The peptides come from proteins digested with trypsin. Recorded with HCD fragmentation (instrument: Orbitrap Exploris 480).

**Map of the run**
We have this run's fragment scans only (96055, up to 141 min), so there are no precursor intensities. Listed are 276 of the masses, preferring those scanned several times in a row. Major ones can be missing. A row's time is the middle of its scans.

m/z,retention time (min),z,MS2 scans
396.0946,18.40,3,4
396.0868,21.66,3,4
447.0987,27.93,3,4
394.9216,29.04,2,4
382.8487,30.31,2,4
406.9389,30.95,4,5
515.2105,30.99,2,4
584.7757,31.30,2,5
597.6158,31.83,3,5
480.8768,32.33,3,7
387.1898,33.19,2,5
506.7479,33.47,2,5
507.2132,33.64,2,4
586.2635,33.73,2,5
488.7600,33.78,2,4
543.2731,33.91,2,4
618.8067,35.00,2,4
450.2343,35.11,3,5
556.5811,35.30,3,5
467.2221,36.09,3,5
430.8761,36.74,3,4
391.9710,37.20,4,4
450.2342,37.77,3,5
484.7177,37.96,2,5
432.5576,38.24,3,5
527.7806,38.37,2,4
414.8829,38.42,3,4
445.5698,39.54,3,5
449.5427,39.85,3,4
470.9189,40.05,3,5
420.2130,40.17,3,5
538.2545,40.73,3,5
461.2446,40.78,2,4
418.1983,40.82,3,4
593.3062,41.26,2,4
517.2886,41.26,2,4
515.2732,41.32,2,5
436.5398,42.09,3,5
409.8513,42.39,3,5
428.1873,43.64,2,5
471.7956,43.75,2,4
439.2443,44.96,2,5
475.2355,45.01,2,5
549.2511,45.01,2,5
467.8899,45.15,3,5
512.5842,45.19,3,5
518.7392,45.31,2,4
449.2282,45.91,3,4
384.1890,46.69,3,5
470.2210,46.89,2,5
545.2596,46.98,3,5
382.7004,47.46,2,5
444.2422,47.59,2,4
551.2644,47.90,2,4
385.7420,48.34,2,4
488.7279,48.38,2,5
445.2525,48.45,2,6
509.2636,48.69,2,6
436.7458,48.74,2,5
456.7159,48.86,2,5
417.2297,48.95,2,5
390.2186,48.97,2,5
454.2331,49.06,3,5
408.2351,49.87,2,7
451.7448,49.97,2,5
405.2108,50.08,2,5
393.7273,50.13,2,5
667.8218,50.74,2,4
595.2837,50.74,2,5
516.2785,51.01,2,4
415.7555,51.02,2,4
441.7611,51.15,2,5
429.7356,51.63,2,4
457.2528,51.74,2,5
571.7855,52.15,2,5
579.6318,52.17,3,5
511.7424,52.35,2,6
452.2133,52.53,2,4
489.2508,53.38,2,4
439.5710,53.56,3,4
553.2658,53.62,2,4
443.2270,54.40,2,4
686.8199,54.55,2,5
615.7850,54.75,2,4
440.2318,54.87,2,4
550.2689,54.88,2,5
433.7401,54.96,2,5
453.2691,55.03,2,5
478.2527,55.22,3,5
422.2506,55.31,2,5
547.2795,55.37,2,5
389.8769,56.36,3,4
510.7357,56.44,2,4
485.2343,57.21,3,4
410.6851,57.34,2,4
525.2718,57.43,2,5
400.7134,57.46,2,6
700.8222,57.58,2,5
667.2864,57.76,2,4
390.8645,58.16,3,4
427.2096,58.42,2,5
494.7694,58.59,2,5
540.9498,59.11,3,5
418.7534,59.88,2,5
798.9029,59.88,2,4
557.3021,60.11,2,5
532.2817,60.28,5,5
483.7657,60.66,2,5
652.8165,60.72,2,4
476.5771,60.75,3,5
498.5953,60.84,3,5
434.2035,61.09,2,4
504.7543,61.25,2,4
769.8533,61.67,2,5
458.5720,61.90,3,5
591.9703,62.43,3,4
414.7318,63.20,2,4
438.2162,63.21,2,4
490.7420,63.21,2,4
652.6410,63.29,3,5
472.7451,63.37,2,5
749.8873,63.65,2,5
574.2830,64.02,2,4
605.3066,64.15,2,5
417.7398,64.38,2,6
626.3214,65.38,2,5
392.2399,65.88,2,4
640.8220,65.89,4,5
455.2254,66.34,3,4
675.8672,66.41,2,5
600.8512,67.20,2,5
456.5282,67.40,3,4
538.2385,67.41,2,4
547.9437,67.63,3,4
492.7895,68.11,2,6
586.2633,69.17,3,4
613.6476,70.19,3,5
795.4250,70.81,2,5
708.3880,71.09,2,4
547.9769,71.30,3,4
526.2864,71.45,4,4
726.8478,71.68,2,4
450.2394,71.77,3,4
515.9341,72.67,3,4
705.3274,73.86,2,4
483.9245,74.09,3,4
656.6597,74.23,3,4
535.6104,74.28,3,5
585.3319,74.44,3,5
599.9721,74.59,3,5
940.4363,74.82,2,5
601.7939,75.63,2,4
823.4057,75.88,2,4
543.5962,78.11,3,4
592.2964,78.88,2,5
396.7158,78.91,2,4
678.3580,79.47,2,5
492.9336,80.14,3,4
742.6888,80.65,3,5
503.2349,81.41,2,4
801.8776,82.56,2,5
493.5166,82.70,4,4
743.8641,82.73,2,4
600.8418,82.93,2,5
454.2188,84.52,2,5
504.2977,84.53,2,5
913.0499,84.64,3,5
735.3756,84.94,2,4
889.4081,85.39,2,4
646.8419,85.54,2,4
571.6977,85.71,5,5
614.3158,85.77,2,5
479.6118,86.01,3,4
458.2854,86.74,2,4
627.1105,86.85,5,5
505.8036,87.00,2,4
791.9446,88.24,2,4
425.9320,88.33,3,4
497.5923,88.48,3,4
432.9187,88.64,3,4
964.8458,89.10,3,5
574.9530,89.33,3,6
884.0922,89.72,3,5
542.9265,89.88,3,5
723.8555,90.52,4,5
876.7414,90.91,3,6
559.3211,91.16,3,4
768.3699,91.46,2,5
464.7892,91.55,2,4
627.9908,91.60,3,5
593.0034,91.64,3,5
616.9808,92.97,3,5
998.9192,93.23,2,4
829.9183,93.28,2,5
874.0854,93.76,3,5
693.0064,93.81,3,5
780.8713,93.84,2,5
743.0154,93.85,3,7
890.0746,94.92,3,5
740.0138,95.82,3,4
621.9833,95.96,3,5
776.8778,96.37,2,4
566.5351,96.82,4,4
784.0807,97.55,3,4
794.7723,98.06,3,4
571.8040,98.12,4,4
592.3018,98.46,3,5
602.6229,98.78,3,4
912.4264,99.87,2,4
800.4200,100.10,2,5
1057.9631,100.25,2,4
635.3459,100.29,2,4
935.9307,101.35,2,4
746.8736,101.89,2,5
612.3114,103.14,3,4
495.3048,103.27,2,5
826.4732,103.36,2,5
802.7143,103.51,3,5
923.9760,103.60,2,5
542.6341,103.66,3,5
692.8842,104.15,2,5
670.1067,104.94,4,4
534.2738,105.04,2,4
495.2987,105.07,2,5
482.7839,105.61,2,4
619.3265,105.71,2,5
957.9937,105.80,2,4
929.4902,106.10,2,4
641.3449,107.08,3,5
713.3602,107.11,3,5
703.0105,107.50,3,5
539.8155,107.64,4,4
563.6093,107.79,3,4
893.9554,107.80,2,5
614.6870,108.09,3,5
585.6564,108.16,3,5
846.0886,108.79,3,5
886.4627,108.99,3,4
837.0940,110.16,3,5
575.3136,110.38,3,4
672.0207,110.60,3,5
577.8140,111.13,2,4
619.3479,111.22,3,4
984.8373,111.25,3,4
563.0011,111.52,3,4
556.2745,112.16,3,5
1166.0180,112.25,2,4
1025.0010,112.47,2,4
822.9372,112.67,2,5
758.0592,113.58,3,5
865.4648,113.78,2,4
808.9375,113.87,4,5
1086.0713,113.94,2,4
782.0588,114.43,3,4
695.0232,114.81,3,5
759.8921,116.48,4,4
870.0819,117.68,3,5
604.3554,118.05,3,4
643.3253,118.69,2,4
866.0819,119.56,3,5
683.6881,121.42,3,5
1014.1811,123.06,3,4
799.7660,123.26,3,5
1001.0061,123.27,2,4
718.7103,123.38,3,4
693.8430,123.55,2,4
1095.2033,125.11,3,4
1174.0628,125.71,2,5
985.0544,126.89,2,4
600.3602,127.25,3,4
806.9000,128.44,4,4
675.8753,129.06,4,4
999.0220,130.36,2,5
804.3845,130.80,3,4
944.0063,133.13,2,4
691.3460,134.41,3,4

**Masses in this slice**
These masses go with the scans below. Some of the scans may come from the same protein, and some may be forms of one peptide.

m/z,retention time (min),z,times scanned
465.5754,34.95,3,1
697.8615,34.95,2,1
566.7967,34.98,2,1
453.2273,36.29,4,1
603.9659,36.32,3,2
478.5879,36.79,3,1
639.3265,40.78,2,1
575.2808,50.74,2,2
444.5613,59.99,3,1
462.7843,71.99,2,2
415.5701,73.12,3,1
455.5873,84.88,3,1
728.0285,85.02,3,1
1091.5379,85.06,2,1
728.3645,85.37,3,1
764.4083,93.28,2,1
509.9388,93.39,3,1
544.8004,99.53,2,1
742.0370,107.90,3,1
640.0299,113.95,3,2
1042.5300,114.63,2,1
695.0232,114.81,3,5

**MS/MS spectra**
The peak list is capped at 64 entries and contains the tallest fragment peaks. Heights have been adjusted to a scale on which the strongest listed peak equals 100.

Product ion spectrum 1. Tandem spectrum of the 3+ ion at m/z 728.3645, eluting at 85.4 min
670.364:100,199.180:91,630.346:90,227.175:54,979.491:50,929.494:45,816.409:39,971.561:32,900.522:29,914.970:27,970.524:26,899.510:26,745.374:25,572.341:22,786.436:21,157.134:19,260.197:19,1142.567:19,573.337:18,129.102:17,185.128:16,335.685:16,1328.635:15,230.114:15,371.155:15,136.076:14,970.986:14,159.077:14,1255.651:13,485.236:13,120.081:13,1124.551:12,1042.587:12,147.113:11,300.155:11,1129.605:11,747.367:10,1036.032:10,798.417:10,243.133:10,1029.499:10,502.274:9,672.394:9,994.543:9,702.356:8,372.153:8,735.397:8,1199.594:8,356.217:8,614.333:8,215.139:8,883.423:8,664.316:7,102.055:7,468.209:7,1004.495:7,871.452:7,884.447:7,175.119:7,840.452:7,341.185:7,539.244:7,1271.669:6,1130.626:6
Rank 1: SAAPQEDALSLAETQPAGNVGR at M+1
Certainty: probable, 90%
Fragment matches:
y1: 175.119
y5: 502.274
y7: 670.364
y7(2+): 335.685
y8: 798.417
b2: 159.077
b3: 230.114
b9: 883.423
imm E: 102.055

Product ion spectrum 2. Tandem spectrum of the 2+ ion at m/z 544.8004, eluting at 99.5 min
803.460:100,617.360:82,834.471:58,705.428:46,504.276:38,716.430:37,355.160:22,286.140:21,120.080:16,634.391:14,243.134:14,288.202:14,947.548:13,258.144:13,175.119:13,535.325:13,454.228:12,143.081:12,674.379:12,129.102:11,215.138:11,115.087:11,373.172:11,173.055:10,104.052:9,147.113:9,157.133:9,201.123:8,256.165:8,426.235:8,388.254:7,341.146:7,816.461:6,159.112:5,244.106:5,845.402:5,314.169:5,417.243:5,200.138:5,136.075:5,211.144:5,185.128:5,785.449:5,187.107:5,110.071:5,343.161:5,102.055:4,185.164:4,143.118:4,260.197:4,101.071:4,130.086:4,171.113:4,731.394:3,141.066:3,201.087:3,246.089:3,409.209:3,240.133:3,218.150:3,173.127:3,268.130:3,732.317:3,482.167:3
Rank 1: DGLSVISELR
Certainty: confident, 99%
Fragment matches:
y1: 175.119
y2: 288.202
y3: 417.243
y4: 504.276
y5: 617.360
y6: 716.430
y7: 803.460
b2: 173.055
b3: 286.140
b4: 373.172
y7-H2O: 785.449
b3-H2O: 268.130
b4-H2O: 355.160
b5-H2O: 454.228
a3: 258.144
int GL-CO: 143.118
int SV-CO: 159.112
int GL: 171.113
int LS-CO: 173.127
int SV: 187.107
int LS: 201.123
int EL-CO: 215.138
int EL: 243.134
imm E: 102.055
Likely also present: AAIEAVFGALK [z=2] - b2 143.081, y1 147.113, b3 256.165, y2 260.197, y4 388.254, y5 535.325, y6 634.391, y7 705.428, y8 834.471, y9 947.548

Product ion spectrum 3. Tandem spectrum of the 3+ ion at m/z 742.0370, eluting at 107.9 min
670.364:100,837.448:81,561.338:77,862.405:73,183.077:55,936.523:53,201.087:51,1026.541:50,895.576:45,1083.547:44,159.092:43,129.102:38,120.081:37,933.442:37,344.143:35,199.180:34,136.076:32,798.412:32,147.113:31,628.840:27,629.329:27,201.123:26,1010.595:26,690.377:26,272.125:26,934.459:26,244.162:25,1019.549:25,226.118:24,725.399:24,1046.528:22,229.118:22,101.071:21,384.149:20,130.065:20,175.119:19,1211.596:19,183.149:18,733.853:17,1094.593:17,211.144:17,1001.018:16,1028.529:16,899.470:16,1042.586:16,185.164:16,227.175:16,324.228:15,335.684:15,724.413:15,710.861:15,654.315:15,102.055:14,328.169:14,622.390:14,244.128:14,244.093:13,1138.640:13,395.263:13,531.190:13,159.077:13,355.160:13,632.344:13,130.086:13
Rank 1: (ac)-SAAPQEDALSLAETQPAGNVGR
Certainty: probable, 90%
Fragment matches:
y1: 175.119
y7: 670.364
y7(2+): 335.684
y8: 798.412
y9: 899.470
y10: 1028.529
b2: 201.087
b3: 272.125
b2-H2O: 183.077
a1: 102.055
a3: 244.128
int PAG: 226.118
int PQE: 355.160
imm Q: 101.071

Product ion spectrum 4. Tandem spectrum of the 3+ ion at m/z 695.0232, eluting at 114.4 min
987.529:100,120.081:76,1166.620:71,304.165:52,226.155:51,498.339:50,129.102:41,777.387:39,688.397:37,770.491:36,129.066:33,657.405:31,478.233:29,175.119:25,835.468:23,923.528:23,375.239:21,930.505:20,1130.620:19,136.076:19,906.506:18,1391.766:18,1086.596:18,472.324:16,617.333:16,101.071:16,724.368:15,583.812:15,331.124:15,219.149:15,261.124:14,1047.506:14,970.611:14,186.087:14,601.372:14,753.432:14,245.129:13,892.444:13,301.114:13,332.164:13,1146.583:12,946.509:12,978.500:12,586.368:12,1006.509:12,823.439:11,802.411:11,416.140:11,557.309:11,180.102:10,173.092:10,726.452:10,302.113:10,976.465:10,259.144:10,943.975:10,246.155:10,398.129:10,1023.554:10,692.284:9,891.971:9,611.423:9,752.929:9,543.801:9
Rank 1: AGGDDYLPKPYAFSELLAR
Certainty: confident, 99%
Fragment matches:
y1: 175.119
y2: 246.155
y4: 472.324
y5: 601.372
y6: 688.397
y7: 835.468
y8: 906.506
y10: 1166.620
y10(2+): 583.812
y12: 1391.766
y13(2+): 752.929
y15(2+): 891.971
y18(2+): 1006.509
b2: 129.066
b3: 186.087
b4: 301.114
b5: 416.140
b7: 692.284
b5-H2O: 398.129
a2: 101.071
int PKPYA: 557.309
imm F: 120.081
imm Y: 136.076
y13(2+) 13C: 753.432
Likely also present: VGFVGGM(ox)DIPLIR [z=2] - b3 304.165, y4 498.339, y5 611.423, y6 726.452, y8 930.505, y9 987.529, y10 1086.596

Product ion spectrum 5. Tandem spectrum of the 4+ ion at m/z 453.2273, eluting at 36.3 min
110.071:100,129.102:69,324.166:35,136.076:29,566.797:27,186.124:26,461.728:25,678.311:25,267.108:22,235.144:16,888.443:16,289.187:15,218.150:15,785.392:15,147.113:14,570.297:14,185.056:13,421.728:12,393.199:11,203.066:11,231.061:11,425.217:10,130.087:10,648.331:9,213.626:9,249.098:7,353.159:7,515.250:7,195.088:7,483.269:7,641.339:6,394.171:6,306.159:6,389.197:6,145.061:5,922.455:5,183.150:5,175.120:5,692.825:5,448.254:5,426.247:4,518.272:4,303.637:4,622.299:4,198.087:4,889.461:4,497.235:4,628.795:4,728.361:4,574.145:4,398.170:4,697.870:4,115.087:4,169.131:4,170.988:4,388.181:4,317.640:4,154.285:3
Rank 1: DDGKVYPLHGSASGHAAK
Certainty: confident, 99%
Fragment matches:
y1: 147.113
y2: 218.150
y3: 289.187
y4: 426.247
y4(2+): 213.626
y5: 483.269
y6: 570.297
y7: 641.339
y8: 728.361
y9: 785.392
y9(2+): 393.199
y10: 922.455
y10(2+): 461.728
y11(2+): 518.272
y12(2+): 566.797
y13(2+): 648.331
y14(2+): 697.870
b2: 231.061
b5: 515.250
b6: 678.311
b7(2+): 388.181
b8: 888.443
b14(2+): 692.825
y1-H2O: 129.102
y1-NH3: 130.087
b4-H2O: 398.170
b5-H2O: 497.235
a2: 203.066
int GS: 145.061
int GK: 186.124
int HG: 195.088
int HGSA: 353.159
int GKVY: 448.254
imm H: 110.071
imm Y: 136.076

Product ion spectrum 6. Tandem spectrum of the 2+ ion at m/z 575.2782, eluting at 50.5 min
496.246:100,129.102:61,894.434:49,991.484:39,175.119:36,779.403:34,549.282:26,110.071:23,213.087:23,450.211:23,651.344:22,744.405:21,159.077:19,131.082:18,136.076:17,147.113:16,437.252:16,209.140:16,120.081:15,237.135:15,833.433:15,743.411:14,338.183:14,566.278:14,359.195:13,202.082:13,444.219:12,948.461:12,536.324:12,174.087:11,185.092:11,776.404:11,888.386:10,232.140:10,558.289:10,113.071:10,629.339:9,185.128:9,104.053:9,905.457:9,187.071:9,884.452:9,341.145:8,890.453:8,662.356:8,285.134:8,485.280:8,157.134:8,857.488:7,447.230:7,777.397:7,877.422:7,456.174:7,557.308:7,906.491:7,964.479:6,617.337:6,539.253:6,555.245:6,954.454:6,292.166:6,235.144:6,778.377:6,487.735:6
Rank 1: GTPDQDVVYR
Certainty: confident, 99%
Fragment matches:
y1: 175.119
y2: 338.183
y3: 437.252
y4: 536.324
y5: 651.344
y6: 779.403
y7: 894.434
y8: 991.484
y8(2+): 496.246
b2: 159.077
y8-NH3(2+): 487.735
a2: 131.082
precursor-H2O(2+): 566.278
int PD-CO: 185.092
int PD: 213.087
int PDQ: 341.145
int PDQD: 456.174
int PDQDV: 555.245
imm Y: 136.076

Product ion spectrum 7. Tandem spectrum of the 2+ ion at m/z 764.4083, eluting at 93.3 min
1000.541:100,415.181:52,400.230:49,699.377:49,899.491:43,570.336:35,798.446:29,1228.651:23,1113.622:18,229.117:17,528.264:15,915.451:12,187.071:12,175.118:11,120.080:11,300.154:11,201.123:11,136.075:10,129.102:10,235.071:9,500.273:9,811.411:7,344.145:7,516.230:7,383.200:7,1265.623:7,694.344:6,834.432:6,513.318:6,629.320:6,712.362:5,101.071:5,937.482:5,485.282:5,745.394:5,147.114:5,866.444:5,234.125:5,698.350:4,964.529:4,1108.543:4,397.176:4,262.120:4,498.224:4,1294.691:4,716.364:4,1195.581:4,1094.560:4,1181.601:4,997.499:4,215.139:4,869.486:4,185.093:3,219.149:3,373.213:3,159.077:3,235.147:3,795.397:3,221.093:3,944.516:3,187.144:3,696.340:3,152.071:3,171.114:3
Rank 1: ADIDITTVEGLPQR
Certainty: probable, 95%
Fragment matches:
y1: 175.118
y3: 400.230
y4: 513.318
y5: 570.336
y6: 699.377
y7: 798.446
y8: 899.491
y9: 1000.541
y10: 1113.622
y11: 1228.651
b2: 187.071
b3: 300.154
b4: 415.181
b5: 528.264
b6: 629.320
y3-NH3: 383.200
b4-H2O: 397.176
b8-H2O: 811.411
a2: 159.077
a5: 500.273
int GL: 171.114
int IT-CO: 187.144
int TV: 201.123
int IT: 215.139
int DI: 229.117
int DID: 344.145
imm Q: 101.071

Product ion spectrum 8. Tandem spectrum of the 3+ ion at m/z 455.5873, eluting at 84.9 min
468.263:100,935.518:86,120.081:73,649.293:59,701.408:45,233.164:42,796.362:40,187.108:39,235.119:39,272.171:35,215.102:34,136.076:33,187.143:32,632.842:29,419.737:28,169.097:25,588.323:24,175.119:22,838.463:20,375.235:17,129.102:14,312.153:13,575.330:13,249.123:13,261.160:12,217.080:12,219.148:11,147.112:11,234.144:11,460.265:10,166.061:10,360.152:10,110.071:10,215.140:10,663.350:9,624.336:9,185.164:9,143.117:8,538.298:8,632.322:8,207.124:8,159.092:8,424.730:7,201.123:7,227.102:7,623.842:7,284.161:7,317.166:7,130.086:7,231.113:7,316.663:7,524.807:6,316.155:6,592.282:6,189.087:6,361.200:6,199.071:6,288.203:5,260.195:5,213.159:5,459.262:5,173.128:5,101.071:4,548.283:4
Rank 1: VDTLPHLQVWR at M+1
Certainty: confident, 99%
Fragment matches:
y1: 175.119
y2: 361.200
y3: 460.265
y4: 588.323
y5: 701.408
y6: 838.463
y6(2+): 419.737
y7: 935.518
y7(2+): 468.263
y8(2+): 524.807
y9(2+): 575.330
y10(2+): 632.842
b2: 215.102
b6: 663.350
y10-H2O(2+): 623.842
a2: 187.108
int TL-CO: 187.143
int DT-CO: 189.087
int DT-H2O: 199.071
int PH-CO: 207.124
int TL: 215.140
int DT: 217.080
int PH: 235.119
imm Q: 101.071
imm H: 110.071
imm W: 159.092

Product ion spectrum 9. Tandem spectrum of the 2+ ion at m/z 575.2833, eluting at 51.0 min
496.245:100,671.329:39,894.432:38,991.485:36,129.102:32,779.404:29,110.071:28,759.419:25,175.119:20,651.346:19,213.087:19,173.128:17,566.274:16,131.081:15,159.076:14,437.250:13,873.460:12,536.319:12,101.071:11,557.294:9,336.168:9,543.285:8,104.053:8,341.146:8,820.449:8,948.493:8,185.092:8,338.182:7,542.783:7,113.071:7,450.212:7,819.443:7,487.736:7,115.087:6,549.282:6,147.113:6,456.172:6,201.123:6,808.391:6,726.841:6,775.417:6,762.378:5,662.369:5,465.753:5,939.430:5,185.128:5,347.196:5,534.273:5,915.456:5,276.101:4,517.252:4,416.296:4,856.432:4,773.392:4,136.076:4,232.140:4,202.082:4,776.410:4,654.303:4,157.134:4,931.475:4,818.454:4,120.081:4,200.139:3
The same precursor as scan 6 and at about the same time. Shared peaks include that scan's y2, y3, y4, y5, y6, y7, y8 and y8(2+).
Rank 1: GTPDQDVVYR
Certainty: confident, 99%
Fragment matches:
y1: 175.119
y2: 338.182
y3: 437.250
y4: 536.319
y5: 651.346
y6: 779.404
y7: 894.432
y8: 991.485
y8(2+): 496.245
b2: 159.076
y6-NH3: 762.378
y8-NH3(2+): 487.736
a2: 131.081
precursor-H2O(2+): 566.274
int PD-CO: 185.092
int PD: 213.087
int PDQ: 341.146
int PDQD: 456.172
imm Q: 101.071
imm Y: 136.076

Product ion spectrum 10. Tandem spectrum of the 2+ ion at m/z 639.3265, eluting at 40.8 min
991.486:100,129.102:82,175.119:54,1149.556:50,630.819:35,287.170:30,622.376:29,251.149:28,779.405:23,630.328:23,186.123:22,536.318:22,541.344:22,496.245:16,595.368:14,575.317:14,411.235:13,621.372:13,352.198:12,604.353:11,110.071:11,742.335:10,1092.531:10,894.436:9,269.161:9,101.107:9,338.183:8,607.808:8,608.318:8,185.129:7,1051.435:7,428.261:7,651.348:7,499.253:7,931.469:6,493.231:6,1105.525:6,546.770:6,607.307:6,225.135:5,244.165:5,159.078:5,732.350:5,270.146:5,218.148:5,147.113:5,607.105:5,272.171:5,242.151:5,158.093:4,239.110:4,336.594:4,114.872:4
Relative to scan 9, the neutral mass is about 128.09 Da heavier. The peaks in common include scan 9's y1, y2, y4, y5, y6, y7, y8 and y8(2+). Shifted by that mass: that scan's b2 to 287.170 (b3 here).
Rank 1: KGTPDQDVVYR
Certainty: confident, 99%
Fragment matches:
y1: 175.119
y2: 338.183
y4: 536.318
y5: 651.348
y6: 779.405
y7: 894.436
y8: 991.486
y8(2+): 496.245
y9: 1092.531
y9(2+): 546.770
y10: 1149.556
b2: 186.123
b3: 287.170
b5: 499.253
b7: 742.335
y1-NH3: 158.093
b3-H2O: 269.161
b3-NH3: 270.146
a1: 101.107
precursor-H2O(2+): 630.328
precursor-NH3(2+): 630.819
int GT: 159.078

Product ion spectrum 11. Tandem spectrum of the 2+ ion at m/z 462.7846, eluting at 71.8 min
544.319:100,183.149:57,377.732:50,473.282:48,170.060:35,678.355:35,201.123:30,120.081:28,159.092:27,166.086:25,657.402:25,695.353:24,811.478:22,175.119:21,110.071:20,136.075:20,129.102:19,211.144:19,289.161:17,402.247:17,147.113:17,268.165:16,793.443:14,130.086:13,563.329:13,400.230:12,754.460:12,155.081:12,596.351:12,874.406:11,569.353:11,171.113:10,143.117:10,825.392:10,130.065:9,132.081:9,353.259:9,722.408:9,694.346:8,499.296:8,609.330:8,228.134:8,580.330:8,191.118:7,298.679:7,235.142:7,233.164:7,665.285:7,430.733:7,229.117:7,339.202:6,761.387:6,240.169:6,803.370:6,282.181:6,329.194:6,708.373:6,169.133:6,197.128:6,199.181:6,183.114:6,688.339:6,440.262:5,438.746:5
Rank 1: LGPIAAIGGR
Certainty: confident, 99%
Fragment matches:
y1: 175.119
y3: 289.161
y4: 402.247
y5: 473.282
y6: 544.319
y7: 657.402
y8: 754.460
y8(2+): 377.732
y9: 811.478
b2: 171.113
b3: 268.165
a2: 143.117
a3: 240.169
int IGG: 228.134
int PIA: 282.181
int GPIA: 339.202

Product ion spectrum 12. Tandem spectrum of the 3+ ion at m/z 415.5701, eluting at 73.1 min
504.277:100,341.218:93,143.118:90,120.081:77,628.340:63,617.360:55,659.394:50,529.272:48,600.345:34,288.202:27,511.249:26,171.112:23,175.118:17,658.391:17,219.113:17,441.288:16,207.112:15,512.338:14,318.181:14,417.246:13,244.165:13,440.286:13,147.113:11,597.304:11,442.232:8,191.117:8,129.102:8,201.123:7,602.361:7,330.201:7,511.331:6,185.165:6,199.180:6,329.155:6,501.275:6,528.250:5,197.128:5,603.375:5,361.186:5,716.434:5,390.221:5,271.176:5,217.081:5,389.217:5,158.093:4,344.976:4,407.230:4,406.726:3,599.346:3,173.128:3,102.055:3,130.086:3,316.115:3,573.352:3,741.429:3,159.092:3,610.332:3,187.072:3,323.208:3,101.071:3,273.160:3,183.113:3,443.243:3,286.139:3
Compared with scan 2, the neutral mass is about 156.10 Da heavier. Shared peaks include scan 2's y1, y2, y3, y4, y5 and y6. Moved by the same mass: that scan's b2 to 329.155 (b3 here), b4 to 529.272 (b5 here).
Rank 1: RDGLSVISELR
Certainty: confident, 99%
Fragment matches:
y1: 175.118
y2: 288.202
y3: 417.246
y4: 504.277
y5: 617.360
y6: 716.434
b3: 329.155
b5: 529.272
b6: 628.340
b7: 741.429
y1-NH3: 158.093
y2-NH3: 271.176
y5-H2O: 599.346
b6-H2O: 610.332
a5: 501.275
a6: 600.345
int DGL: 286.139
imm E: 102.055
Likely also present: GLFAVPPK [z=2] - y1 147.113, b2 171.112, y2 244.165, b3 318.181, y3 341.218, b4 389.217, y4 440.286, y6 658.391

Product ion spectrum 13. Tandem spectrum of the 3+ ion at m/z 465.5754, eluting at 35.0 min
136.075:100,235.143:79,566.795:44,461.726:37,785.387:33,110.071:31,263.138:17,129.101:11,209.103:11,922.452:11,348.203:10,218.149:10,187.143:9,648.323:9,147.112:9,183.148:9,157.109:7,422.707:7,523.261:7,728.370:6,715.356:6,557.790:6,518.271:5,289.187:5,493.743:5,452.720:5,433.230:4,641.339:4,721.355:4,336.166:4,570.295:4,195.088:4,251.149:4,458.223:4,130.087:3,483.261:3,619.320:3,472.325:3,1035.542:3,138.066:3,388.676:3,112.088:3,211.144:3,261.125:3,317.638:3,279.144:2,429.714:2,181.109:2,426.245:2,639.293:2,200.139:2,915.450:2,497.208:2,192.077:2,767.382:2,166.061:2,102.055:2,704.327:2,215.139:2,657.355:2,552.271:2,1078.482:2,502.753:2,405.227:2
Compared with scan 5, this peptide measures about 415.18 Da lighter. Recurring here: scan 5's y7, y8, y9, y10, y10(2+), y11(2+), y12(2+) and y13(2+). Shifted by that mass: that scan's b6 to 263.138 (b2 here).
Rank 1: VYPLHGSASGHAAK
Certainty: confident, 99%
Fragment matches:
y1: 147.112
y2: 218.149
y3: 289.187
y4: 426.245
y5: 483.261
y6: 570.295
y7: 641.339
y8: 728.370
y9: 785.387
y10: 922.452
y10(2+): 461.726
y11: 1035.542
y11(2+): 518.271
y12(2+): 566.795
y13(2+): 648.323
b2: 263.138
y1-H2O: 129.101
y1-NH3: 130.087
y2-H2O: 200.139
y9-H2O: 767.382
y10-H2O(2+): 452.720
y12-H2O(2+): 557.790
a2: 235.143
int HA-CO: 181.109
int PL-CO: 183.148
int HG: 195.088
int HA: 209.103
int PL: 211.144
int LH: 251.149
int YP: 261.125
int PLH: 348.203
imm H: 110.071
imm Y: 136.075

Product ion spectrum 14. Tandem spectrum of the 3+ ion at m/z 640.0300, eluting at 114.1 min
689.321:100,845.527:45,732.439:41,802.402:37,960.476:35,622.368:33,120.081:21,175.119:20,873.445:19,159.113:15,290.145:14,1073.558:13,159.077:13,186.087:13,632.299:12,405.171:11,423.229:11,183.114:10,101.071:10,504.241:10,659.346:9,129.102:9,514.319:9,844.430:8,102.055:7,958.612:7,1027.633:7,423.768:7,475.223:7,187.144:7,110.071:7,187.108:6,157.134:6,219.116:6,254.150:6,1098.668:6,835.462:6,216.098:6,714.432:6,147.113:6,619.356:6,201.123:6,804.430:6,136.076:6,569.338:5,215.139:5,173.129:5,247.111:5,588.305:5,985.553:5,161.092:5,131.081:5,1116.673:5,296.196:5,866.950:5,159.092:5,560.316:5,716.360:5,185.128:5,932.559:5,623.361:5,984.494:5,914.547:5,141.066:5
Rank 1: AIHTPVLILSALGQVDDR
Certainty: confident, 99%
Fragment matches:
y1: 175.119
y2: 290.145
y3: 405.171
y4: 504.241
y5: 632.299
y6: 689.321
y7: 802.402
y8: 873.445
y9: 960.476
y10: 1073.558
b2: 185.128
b4: 423.229
b6: 619.356
b7: 732.439
b8: 845.527
b9: 958.612
b11: 1116.673
b7-H2O: 714.432
b10-H2O: 1027.633
b10-H2O(2+): 514.319
b11-H2O: 1098.668
a2: 157.134
int SA-CO: 131.081
int SA-H2O: 141.066
int SA: 159.077
int LS-CO: 173.129
int LS-H2O: 183.114
int GQ: 186.087
int LS: 201.123
imm Q: 101.071
imm H: 110.071
Likely also present: M(ox)VLDIAGQASALATQGQSAA [z=3] - y2 161.092, b2 247.111, b4 475.223, b5 588.305, b6 659.346, b7 716.360

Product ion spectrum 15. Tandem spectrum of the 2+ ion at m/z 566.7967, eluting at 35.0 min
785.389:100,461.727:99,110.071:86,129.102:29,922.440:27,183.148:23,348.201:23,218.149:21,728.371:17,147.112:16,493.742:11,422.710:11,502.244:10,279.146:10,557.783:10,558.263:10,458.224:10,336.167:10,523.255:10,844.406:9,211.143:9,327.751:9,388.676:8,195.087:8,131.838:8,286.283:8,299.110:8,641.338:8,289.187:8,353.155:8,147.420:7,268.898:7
Relative to scan 13, this peptide measures about 262.13 Da lighter. Recurring here: that scan's y1, y2, y3, y7, y8, y9, y10 and y10(2+).
Rank 1: PLHGSASGHAAK
Certainty: confident, 99%
Fragment matches:
y1: 147.112
y2: 218.149
y3: 289.187
y7: 641.338
y8: 728.371
y9: 785.389
y10: 922.440
y10(2+): 461.727
b2: 211.143
b3: 348.201
b9: 844.406
b9(2+): 422.710
b10(2+): 458.224
b11(2+): 493.742
y1-H2O: 129.102
a2: 183.148
precursor-H2O(2+): 557.783
int HG: 195.087
int HGSA: 353.155
imm H: 110.071

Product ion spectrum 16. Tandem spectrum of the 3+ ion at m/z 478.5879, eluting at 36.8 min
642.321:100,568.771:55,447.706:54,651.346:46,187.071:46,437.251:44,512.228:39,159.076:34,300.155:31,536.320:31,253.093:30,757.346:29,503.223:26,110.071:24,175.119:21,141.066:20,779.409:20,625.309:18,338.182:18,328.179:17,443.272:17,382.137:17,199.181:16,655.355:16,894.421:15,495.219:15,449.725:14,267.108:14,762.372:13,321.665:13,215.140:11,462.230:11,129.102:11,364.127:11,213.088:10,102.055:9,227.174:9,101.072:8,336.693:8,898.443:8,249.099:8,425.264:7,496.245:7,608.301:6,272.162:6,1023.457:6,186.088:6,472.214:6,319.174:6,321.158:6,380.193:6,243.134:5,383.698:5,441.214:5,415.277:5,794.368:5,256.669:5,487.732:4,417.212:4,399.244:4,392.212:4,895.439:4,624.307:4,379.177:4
Relative to scan 10, this peptide measures about 156.10 Da heavier. Recurring here: scan 10's y1, y2, y4, y5, y6, y7 and y8(2+). Moved by the same mass: scan 10's b3 to 443.272 (b4 here), b5 to 655.355 (b6 here), b7 to 898.443 (b8 here).
Rank 1: RKGTPDQDVVYR
Certainty: confident, 99%
Fragment matches:
y1: 175.119
y2: 338.182
y3: 437.251
y4: 536.320
y5: 651.346
y6: 779.409
y7: 894.421
y8(2+): 496.245
b4: 443.272
b6: 655.355
b6(2+): 328.179
b7(2+): 392.212
b8: 898.443
b8(2+): 449.725
y2-NH3: 321.158
y6-NH3: 762.372
y8-NH3(2+): 487.732
b4-H2O: 425.264
b6-H2O(2+): 319.174
b7-NH3(2+): 383.698
b8-NH3(2+): 441.214
a4: 415.277
imm Q: 101.072

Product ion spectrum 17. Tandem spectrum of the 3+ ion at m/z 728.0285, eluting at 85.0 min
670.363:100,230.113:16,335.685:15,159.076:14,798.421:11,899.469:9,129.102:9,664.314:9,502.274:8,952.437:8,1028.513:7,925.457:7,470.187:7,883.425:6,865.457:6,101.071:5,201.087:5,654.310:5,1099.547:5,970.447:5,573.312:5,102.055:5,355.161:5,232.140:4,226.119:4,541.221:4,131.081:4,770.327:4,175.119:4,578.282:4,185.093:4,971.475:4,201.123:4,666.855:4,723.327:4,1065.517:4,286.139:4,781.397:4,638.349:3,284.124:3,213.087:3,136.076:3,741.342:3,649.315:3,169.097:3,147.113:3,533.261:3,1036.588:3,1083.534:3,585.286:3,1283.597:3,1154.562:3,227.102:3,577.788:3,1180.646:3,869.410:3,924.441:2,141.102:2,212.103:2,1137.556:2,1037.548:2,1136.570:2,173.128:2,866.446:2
Relative to scan 3, this peptide measures about 42.03 Da lighter. The peaks in common include scan 3's y1, y7, y7(2+), y8, y9 and y10.
Rank 1: SAAPQEDALSLAETQPAGNVGR
Certainty: confident, 99%
Fragment matches:
y1: 175.119
y2: 232.140
y5: 502.274
y6: 573.312
y7: 670.363
y7(2+): 335.685
y8: 798.421
y9: 899.469
y10: 1028.513
y11: 1099.547
b2: 159.076
b3: 230.113
b8: 770.327
b9: 883.425
b10: 970.447
b11: 1083.534
b12: 1154.562
y8-NH3: 781.397
b3-H2O: 212.103
b10-H2O: 952.437
b11-H2O: 1065.517
b12-H2O: 1136.570
a2: 131.081
int AP-CO: 141.102
int AP: 169.097
int LS-CO: 173.128
int AE: 201.087
int LS: 201.123
int PQ: 226.119
int PQE: 355.161
int PQED: 470.187
int PQEDAL: 654.310
imm Q: 101.071
imm E: 102.055

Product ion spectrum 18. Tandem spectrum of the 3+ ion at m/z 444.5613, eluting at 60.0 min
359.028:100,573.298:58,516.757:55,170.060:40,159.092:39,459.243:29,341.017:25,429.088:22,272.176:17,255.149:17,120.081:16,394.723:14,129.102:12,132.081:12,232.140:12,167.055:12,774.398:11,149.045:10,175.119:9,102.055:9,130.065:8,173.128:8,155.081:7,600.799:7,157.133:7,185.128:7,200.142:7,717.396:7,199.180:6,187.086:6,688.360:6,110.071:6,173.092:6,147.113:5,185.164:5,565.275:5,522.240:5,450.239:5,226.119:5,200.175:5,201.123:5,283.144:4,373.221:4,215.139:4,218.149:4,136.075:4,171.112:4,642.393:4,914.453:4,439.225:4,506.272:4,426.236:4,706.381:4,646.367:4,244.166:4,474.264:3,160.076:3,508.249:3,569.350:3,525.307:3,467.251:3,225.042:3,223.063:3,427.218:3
Rank 1: WLDEGTRLEGR
Certainty: confident, 99%
Fragment matches:
y1: 175.119
y2: 232.140
y4: 474.264
y7(2+): 394.723
y8(2+): 459.243
y9(2+): 516.757
y10(2+): 573.298
y8-H2O(2+): 450.239
a2: 272.176
imm E: 102.055
imm W: 159.092

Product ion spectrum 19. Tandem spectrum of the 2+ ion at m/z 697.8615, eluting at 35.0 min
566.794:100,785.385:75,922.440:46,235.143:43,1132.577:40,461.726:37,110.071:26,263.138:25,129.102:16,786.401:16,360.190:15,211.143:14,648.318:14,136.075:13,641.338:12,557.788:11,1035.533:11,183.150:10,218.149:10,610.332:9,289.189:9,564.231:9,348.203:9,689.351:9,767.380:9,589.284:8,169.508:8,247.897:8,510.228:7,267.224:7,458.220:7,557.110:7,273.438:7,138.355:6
The same neutral mass as scan 13, at another charge and at about the same time. Shared peaks include scan 13's y3, y7, y9, y10, y10(2+), y11, y12(2+) and y13(2+).
Rank 1: VYPLHGSASGHAAK
Certainty: confident, 99%
Fragment matches:
y2: 218.149
y3: 289.189
y7: 641.338
y9: 785.385
y10: 922.440
y10(2+): 461.726
y11: 1035.533
y12: 1132.577
y12(2+): 566.794
y13(2+): 648.318
b2: 263.138
b3: 360.190
b5: 610.332
b12(2+): 589.284
y1-H2O: 129.102
y9-H2O: 767.380
y12-H2O(2+): 557.788
a2: 235.143
precursor-NH3(2+): 689.351
int PL-CO: 183.150
int PL: 211.143
int PLH: 348.203
imm H: 110.071
imm Y: 136.075

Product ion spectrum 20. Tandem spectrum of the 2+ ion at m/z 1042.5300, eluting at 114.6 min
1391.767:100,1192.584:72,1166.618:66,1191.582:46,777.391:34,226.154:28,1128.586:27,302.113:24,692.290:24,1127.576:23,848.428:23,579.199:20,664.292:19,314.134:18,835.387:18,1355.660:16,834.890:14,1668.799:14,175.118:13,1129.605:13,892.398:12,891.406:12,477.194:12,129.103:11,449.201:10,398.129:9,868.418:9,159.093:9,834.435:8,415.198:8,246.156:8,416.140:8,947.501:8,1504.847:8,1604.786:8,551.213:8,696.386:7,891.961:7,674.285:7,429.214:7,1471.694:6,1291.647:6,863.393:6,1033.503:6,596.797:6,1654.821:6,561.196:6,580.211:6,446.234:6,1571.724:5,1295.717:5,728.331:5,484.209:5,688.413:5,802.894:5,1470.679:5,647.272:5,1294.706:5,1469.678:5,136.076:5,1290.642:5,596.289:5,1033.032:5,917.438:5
Rank 1: AGGDDYLPKPYAFSELLAR at M+1
Certainty: probable, 90%
Fragment matches:
y1: 175.118
y2: 246.156
y10: 1166.618
y11: 1294.706
y12: 1391.767
y12(2+): 696.386
y13: 1504.847
b5: 416.140
b6: 579.199
b7: 692.290
b9: 917.438
b5-H2O: 398.129
b6-H2O: 561.196
a7: 664.292
imm Y: 136.076
y11 13C: 1295.717

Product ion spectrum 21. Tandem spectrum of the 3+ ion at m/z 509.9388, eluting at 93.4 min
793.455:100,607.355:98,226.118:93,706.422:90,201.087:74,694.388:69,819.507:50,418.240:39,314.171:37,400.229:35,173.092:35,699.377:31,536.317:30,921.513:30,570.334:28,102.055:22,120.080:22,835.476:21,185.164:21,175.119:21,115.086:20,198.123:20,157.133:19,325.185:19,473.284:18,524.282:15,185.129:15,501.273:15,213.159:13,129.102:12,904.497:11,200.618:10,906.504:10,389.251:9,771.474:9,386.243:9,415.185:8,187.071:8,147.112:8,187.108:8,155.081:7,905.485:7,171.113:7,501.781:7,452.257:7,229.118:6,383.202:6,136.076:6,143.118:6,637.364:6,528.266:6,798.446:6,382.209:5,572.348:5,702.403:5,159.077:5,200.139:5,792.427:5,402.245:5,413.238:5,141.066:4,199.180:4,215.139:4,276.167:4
Same neutral mass as scan 7, at another charge and at about the same time. Shared peaks include scan 7's b2, b4, b5, y1, y3, y5, y6 and y7.
Rank 1: ADIDITTVEGLPQR
Certainty: probable, 85%
Fragment matches:
y1: 175.119
y3: 400.229
y3(2+): 200.618
y5: 570.334
y6: 699.377
y7: 798.446
b2: 187.071
b4: 415.185
b5: 528.266
y3-NH3: 383.202
a2: 159.077
imm E: 102.055

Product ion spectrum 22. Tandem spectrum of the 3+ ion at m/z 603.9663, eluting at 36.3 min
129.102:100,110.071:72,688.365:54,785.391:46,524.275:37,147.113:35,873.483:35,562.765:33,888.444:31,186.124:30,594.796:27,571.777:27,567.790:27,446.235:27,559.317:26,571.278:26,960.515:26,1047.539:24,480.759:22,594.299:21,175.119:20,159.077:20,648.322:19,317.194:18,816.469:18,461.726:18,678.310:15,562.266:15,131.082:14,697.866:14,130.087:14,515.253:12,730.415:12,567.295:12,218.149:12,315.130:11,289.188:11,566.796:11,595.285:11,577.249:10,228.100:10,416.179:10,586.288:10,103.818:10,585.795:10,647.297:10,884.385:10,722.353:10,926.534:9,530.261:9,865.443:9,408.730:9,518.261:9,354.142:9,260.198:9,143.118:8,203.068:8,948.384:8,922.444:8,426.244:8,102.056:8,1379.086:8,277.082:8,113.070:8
The same neutral mass as scan 5, in a different charge state and at about the same time. Shared peaks include scan 5's y4, y9, y10, y10(2+), y11(2+), y12(2+), y13(2+) and y14(2+).
Rank 1: DDGKVYPLHGSASGHAAK
Certainty: confident, 99%
Fragment matches:
y1: 147.113
y2: 218.149
y3: 289.188
y4: 426.244
y9: 785.391
y10: 922.444
y10(2+): 461.726
y11(2+): 518.261
y12(2+): 566.796
y13(2+): 648.322
y14(2+): 697.866
b4: 416.179
b5: 515.253
b6: 678.310
b8: 888.444
y1-H2O: 129.102
y1-NH3: 130.087
a2: 203.068
imm H: 110.071
y12(2+) 13C: 567.295

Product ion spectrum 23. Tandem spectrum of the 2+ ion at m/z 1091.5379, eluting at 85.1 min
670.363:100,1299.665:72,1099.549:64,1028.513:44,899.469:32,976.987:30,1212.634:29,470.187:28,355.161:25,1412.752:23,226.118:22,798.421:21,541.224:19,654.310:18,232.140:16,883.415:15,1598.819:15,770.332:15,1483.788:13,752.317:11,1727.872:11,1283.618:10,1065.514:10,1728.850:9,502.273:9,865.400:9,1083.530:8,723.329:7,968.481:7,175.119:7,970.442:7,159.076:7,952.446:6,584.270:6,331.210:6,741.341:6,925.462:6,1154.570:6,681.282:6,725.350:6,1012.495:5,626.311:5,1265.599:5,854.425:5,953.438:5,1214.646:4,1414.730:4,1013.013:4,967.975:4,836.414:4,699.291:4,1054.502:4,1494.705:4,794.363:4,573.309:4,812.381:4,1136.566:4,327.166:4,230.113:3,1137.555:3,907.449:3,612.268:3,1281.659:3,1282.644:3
Same neutral mass as scan 17, in a different charge state and at about the same time. Shared peaks include that scan's y2, y5, y6, y7, y8, y9, y10 and y11.
Rank 1: SAAPQEDALSLAETQPAGNVGR
Certainty: confident, 99%
Fragment matches:
y1: 175.119
y2: 232.140
y3: 331.210
y5: 502.273
y6: 573.309
y7: 670.363
y8: 798.421
y9: 899.469
y10: 1028.513
y11: 1099.549
y12: 1212.634
y13: 1299.665
y14: 1412.752
y15: 1483.788
y16: 1598.819
y19(2+): 976.987
b2: 159.076
b3: 230.113
b4: 327.166
b6: 584.270
b7: 699.291
b8: 770.332
b9: 883.415
b10: 970.442
b11: 1083.530
b12: 1154.570
b13: 1283.618
y13-H2O: 1281.659
y13-NH3: 1282.644
y19-H2O(2+): 967.975
y19-NH3(2+): 968.481
b7-H2O: 681.282
b8-H2O: 752.317
b9-H2O: 865.400
b11-H2O: 1065.514
b12-H2O: 1136.566
b13-H2O: 1265.599
b15-H2O: 1494.705
int PQ: 226.118
int PQE: 355.161
int PQED: 470.187
int PQEDA: 541.224
int PQEDAL: 654.310

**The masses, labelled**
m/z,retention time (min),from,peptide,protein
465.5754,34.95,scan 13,VYPLHGSASGHAAK,DUF4432 family protein (Q1MDZ9)
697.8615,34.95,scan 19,VYPLHGSASGHAAK,DUF4432 family protein (Q1MDZ9)
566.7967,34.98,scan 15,PLHGSASGHAAK,DUF4432 family protein (Q1MDZ9)
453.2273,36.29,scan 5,DDGKVYPLHGSASGHAAK,DUF4432 family protein (Q1MDZ9)
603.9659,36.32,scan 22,DDGKVYPLHGSASGHAAK,DUF4432 family protein (Q1MDZ9)
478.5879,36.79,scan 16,RKGTPDQDVVYR,Two-component response regulator transcriptional regulatory protein (Q1MJC4)
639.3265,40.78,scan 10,KGTPDQDVVYR,Two-component response regulator transcriptional regulatory protein (Q1MJC4)
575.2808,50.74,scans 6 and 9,GTPDQDVVYR,Two-component response regulator transcriptional regulatory protein (Q1MJC4)
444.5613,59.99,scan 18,WLDEGTRLEGR,DUF4432 family protein (Q1MDZ9)
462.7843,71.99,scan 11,LGPIAAIGGR,DUF4432 family protein (Q1MDZ9)
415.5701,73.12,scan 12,RDGLSVISELR,Two-component response regulator transcriptional regulatory protein (Q1MJC4)
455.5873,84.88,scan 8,VDTLPHLQVWR at M+1,DUF4432 family protein (Q1MDZ9)
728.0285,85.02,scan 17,SAAPQEDALSLAETQPAGNVGR,Two-component response regulator transcriptional regulatory protein (Q1MJC4)
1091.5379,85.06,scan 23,SAAPQEDALSLAETQPAGNVGR,Two-component response regulator transcriptional regulatory protein (Q1MJC4)
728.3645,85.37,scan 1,SAAPQEDALSLAETQPAGNVGR at M+1,Two-component response regulator transcriptional regulatory protein (Q1MJC4)
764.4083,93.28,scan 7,ADIDITTVEGLPQR,DUF4432 family protein (Q1MDZ9)
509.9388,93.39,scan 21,ADIDITTVEGLPQR,DUF4432 family protein (Q1MDZ9)
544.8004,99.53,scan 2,DGLSVISELR,Two-component response regulator transcriptional regulatory protein (Q1MJC4)
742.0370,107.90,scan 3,(ac)-SAAPQEDALSLAETQPAGNVGR,Two-component response regulator transcriptional regulatory protein (Q1MJC4)
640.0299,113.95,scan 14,AIHTPVLILSALGQVDDR,Two-component response regulator transcriptional regulatory protein (Q1MJC4)
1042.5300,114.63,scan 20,AGGDDYLPKPYAFSELLAR at M+1,Two-component response regulator transcriptional regulatory protein (Q1MJC4)
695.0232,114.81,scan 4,AGGDDYLPKPYAFSELLAR,Two-component response regulator transcriptional regulatory protein (Q1MJC4)

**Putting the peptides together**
- Scans 1, 2, 3, 4, 6, 9, 10, 12, 14, 16, 17, 20 and 23: 8 peptides of Two-component response regulator transcriptional regulatory protein (RL1441, Q1MJC4, Rhizobium johnstonii). These scans cover residues 2-23, 80-90, 93-110, 116-134 and 141-152 of its 248 residues.
- Scans 5, 7, 8, 11, 13, 15, 18, 19, 21 and 22: 7 peptides of DUF4432 family protein (RL3341, Q1MDZ9, Rhizobium johnstonii). These scans cover residues 72-89, 104-117, 159-169, 204-213 and 221-231 of its 279 residues.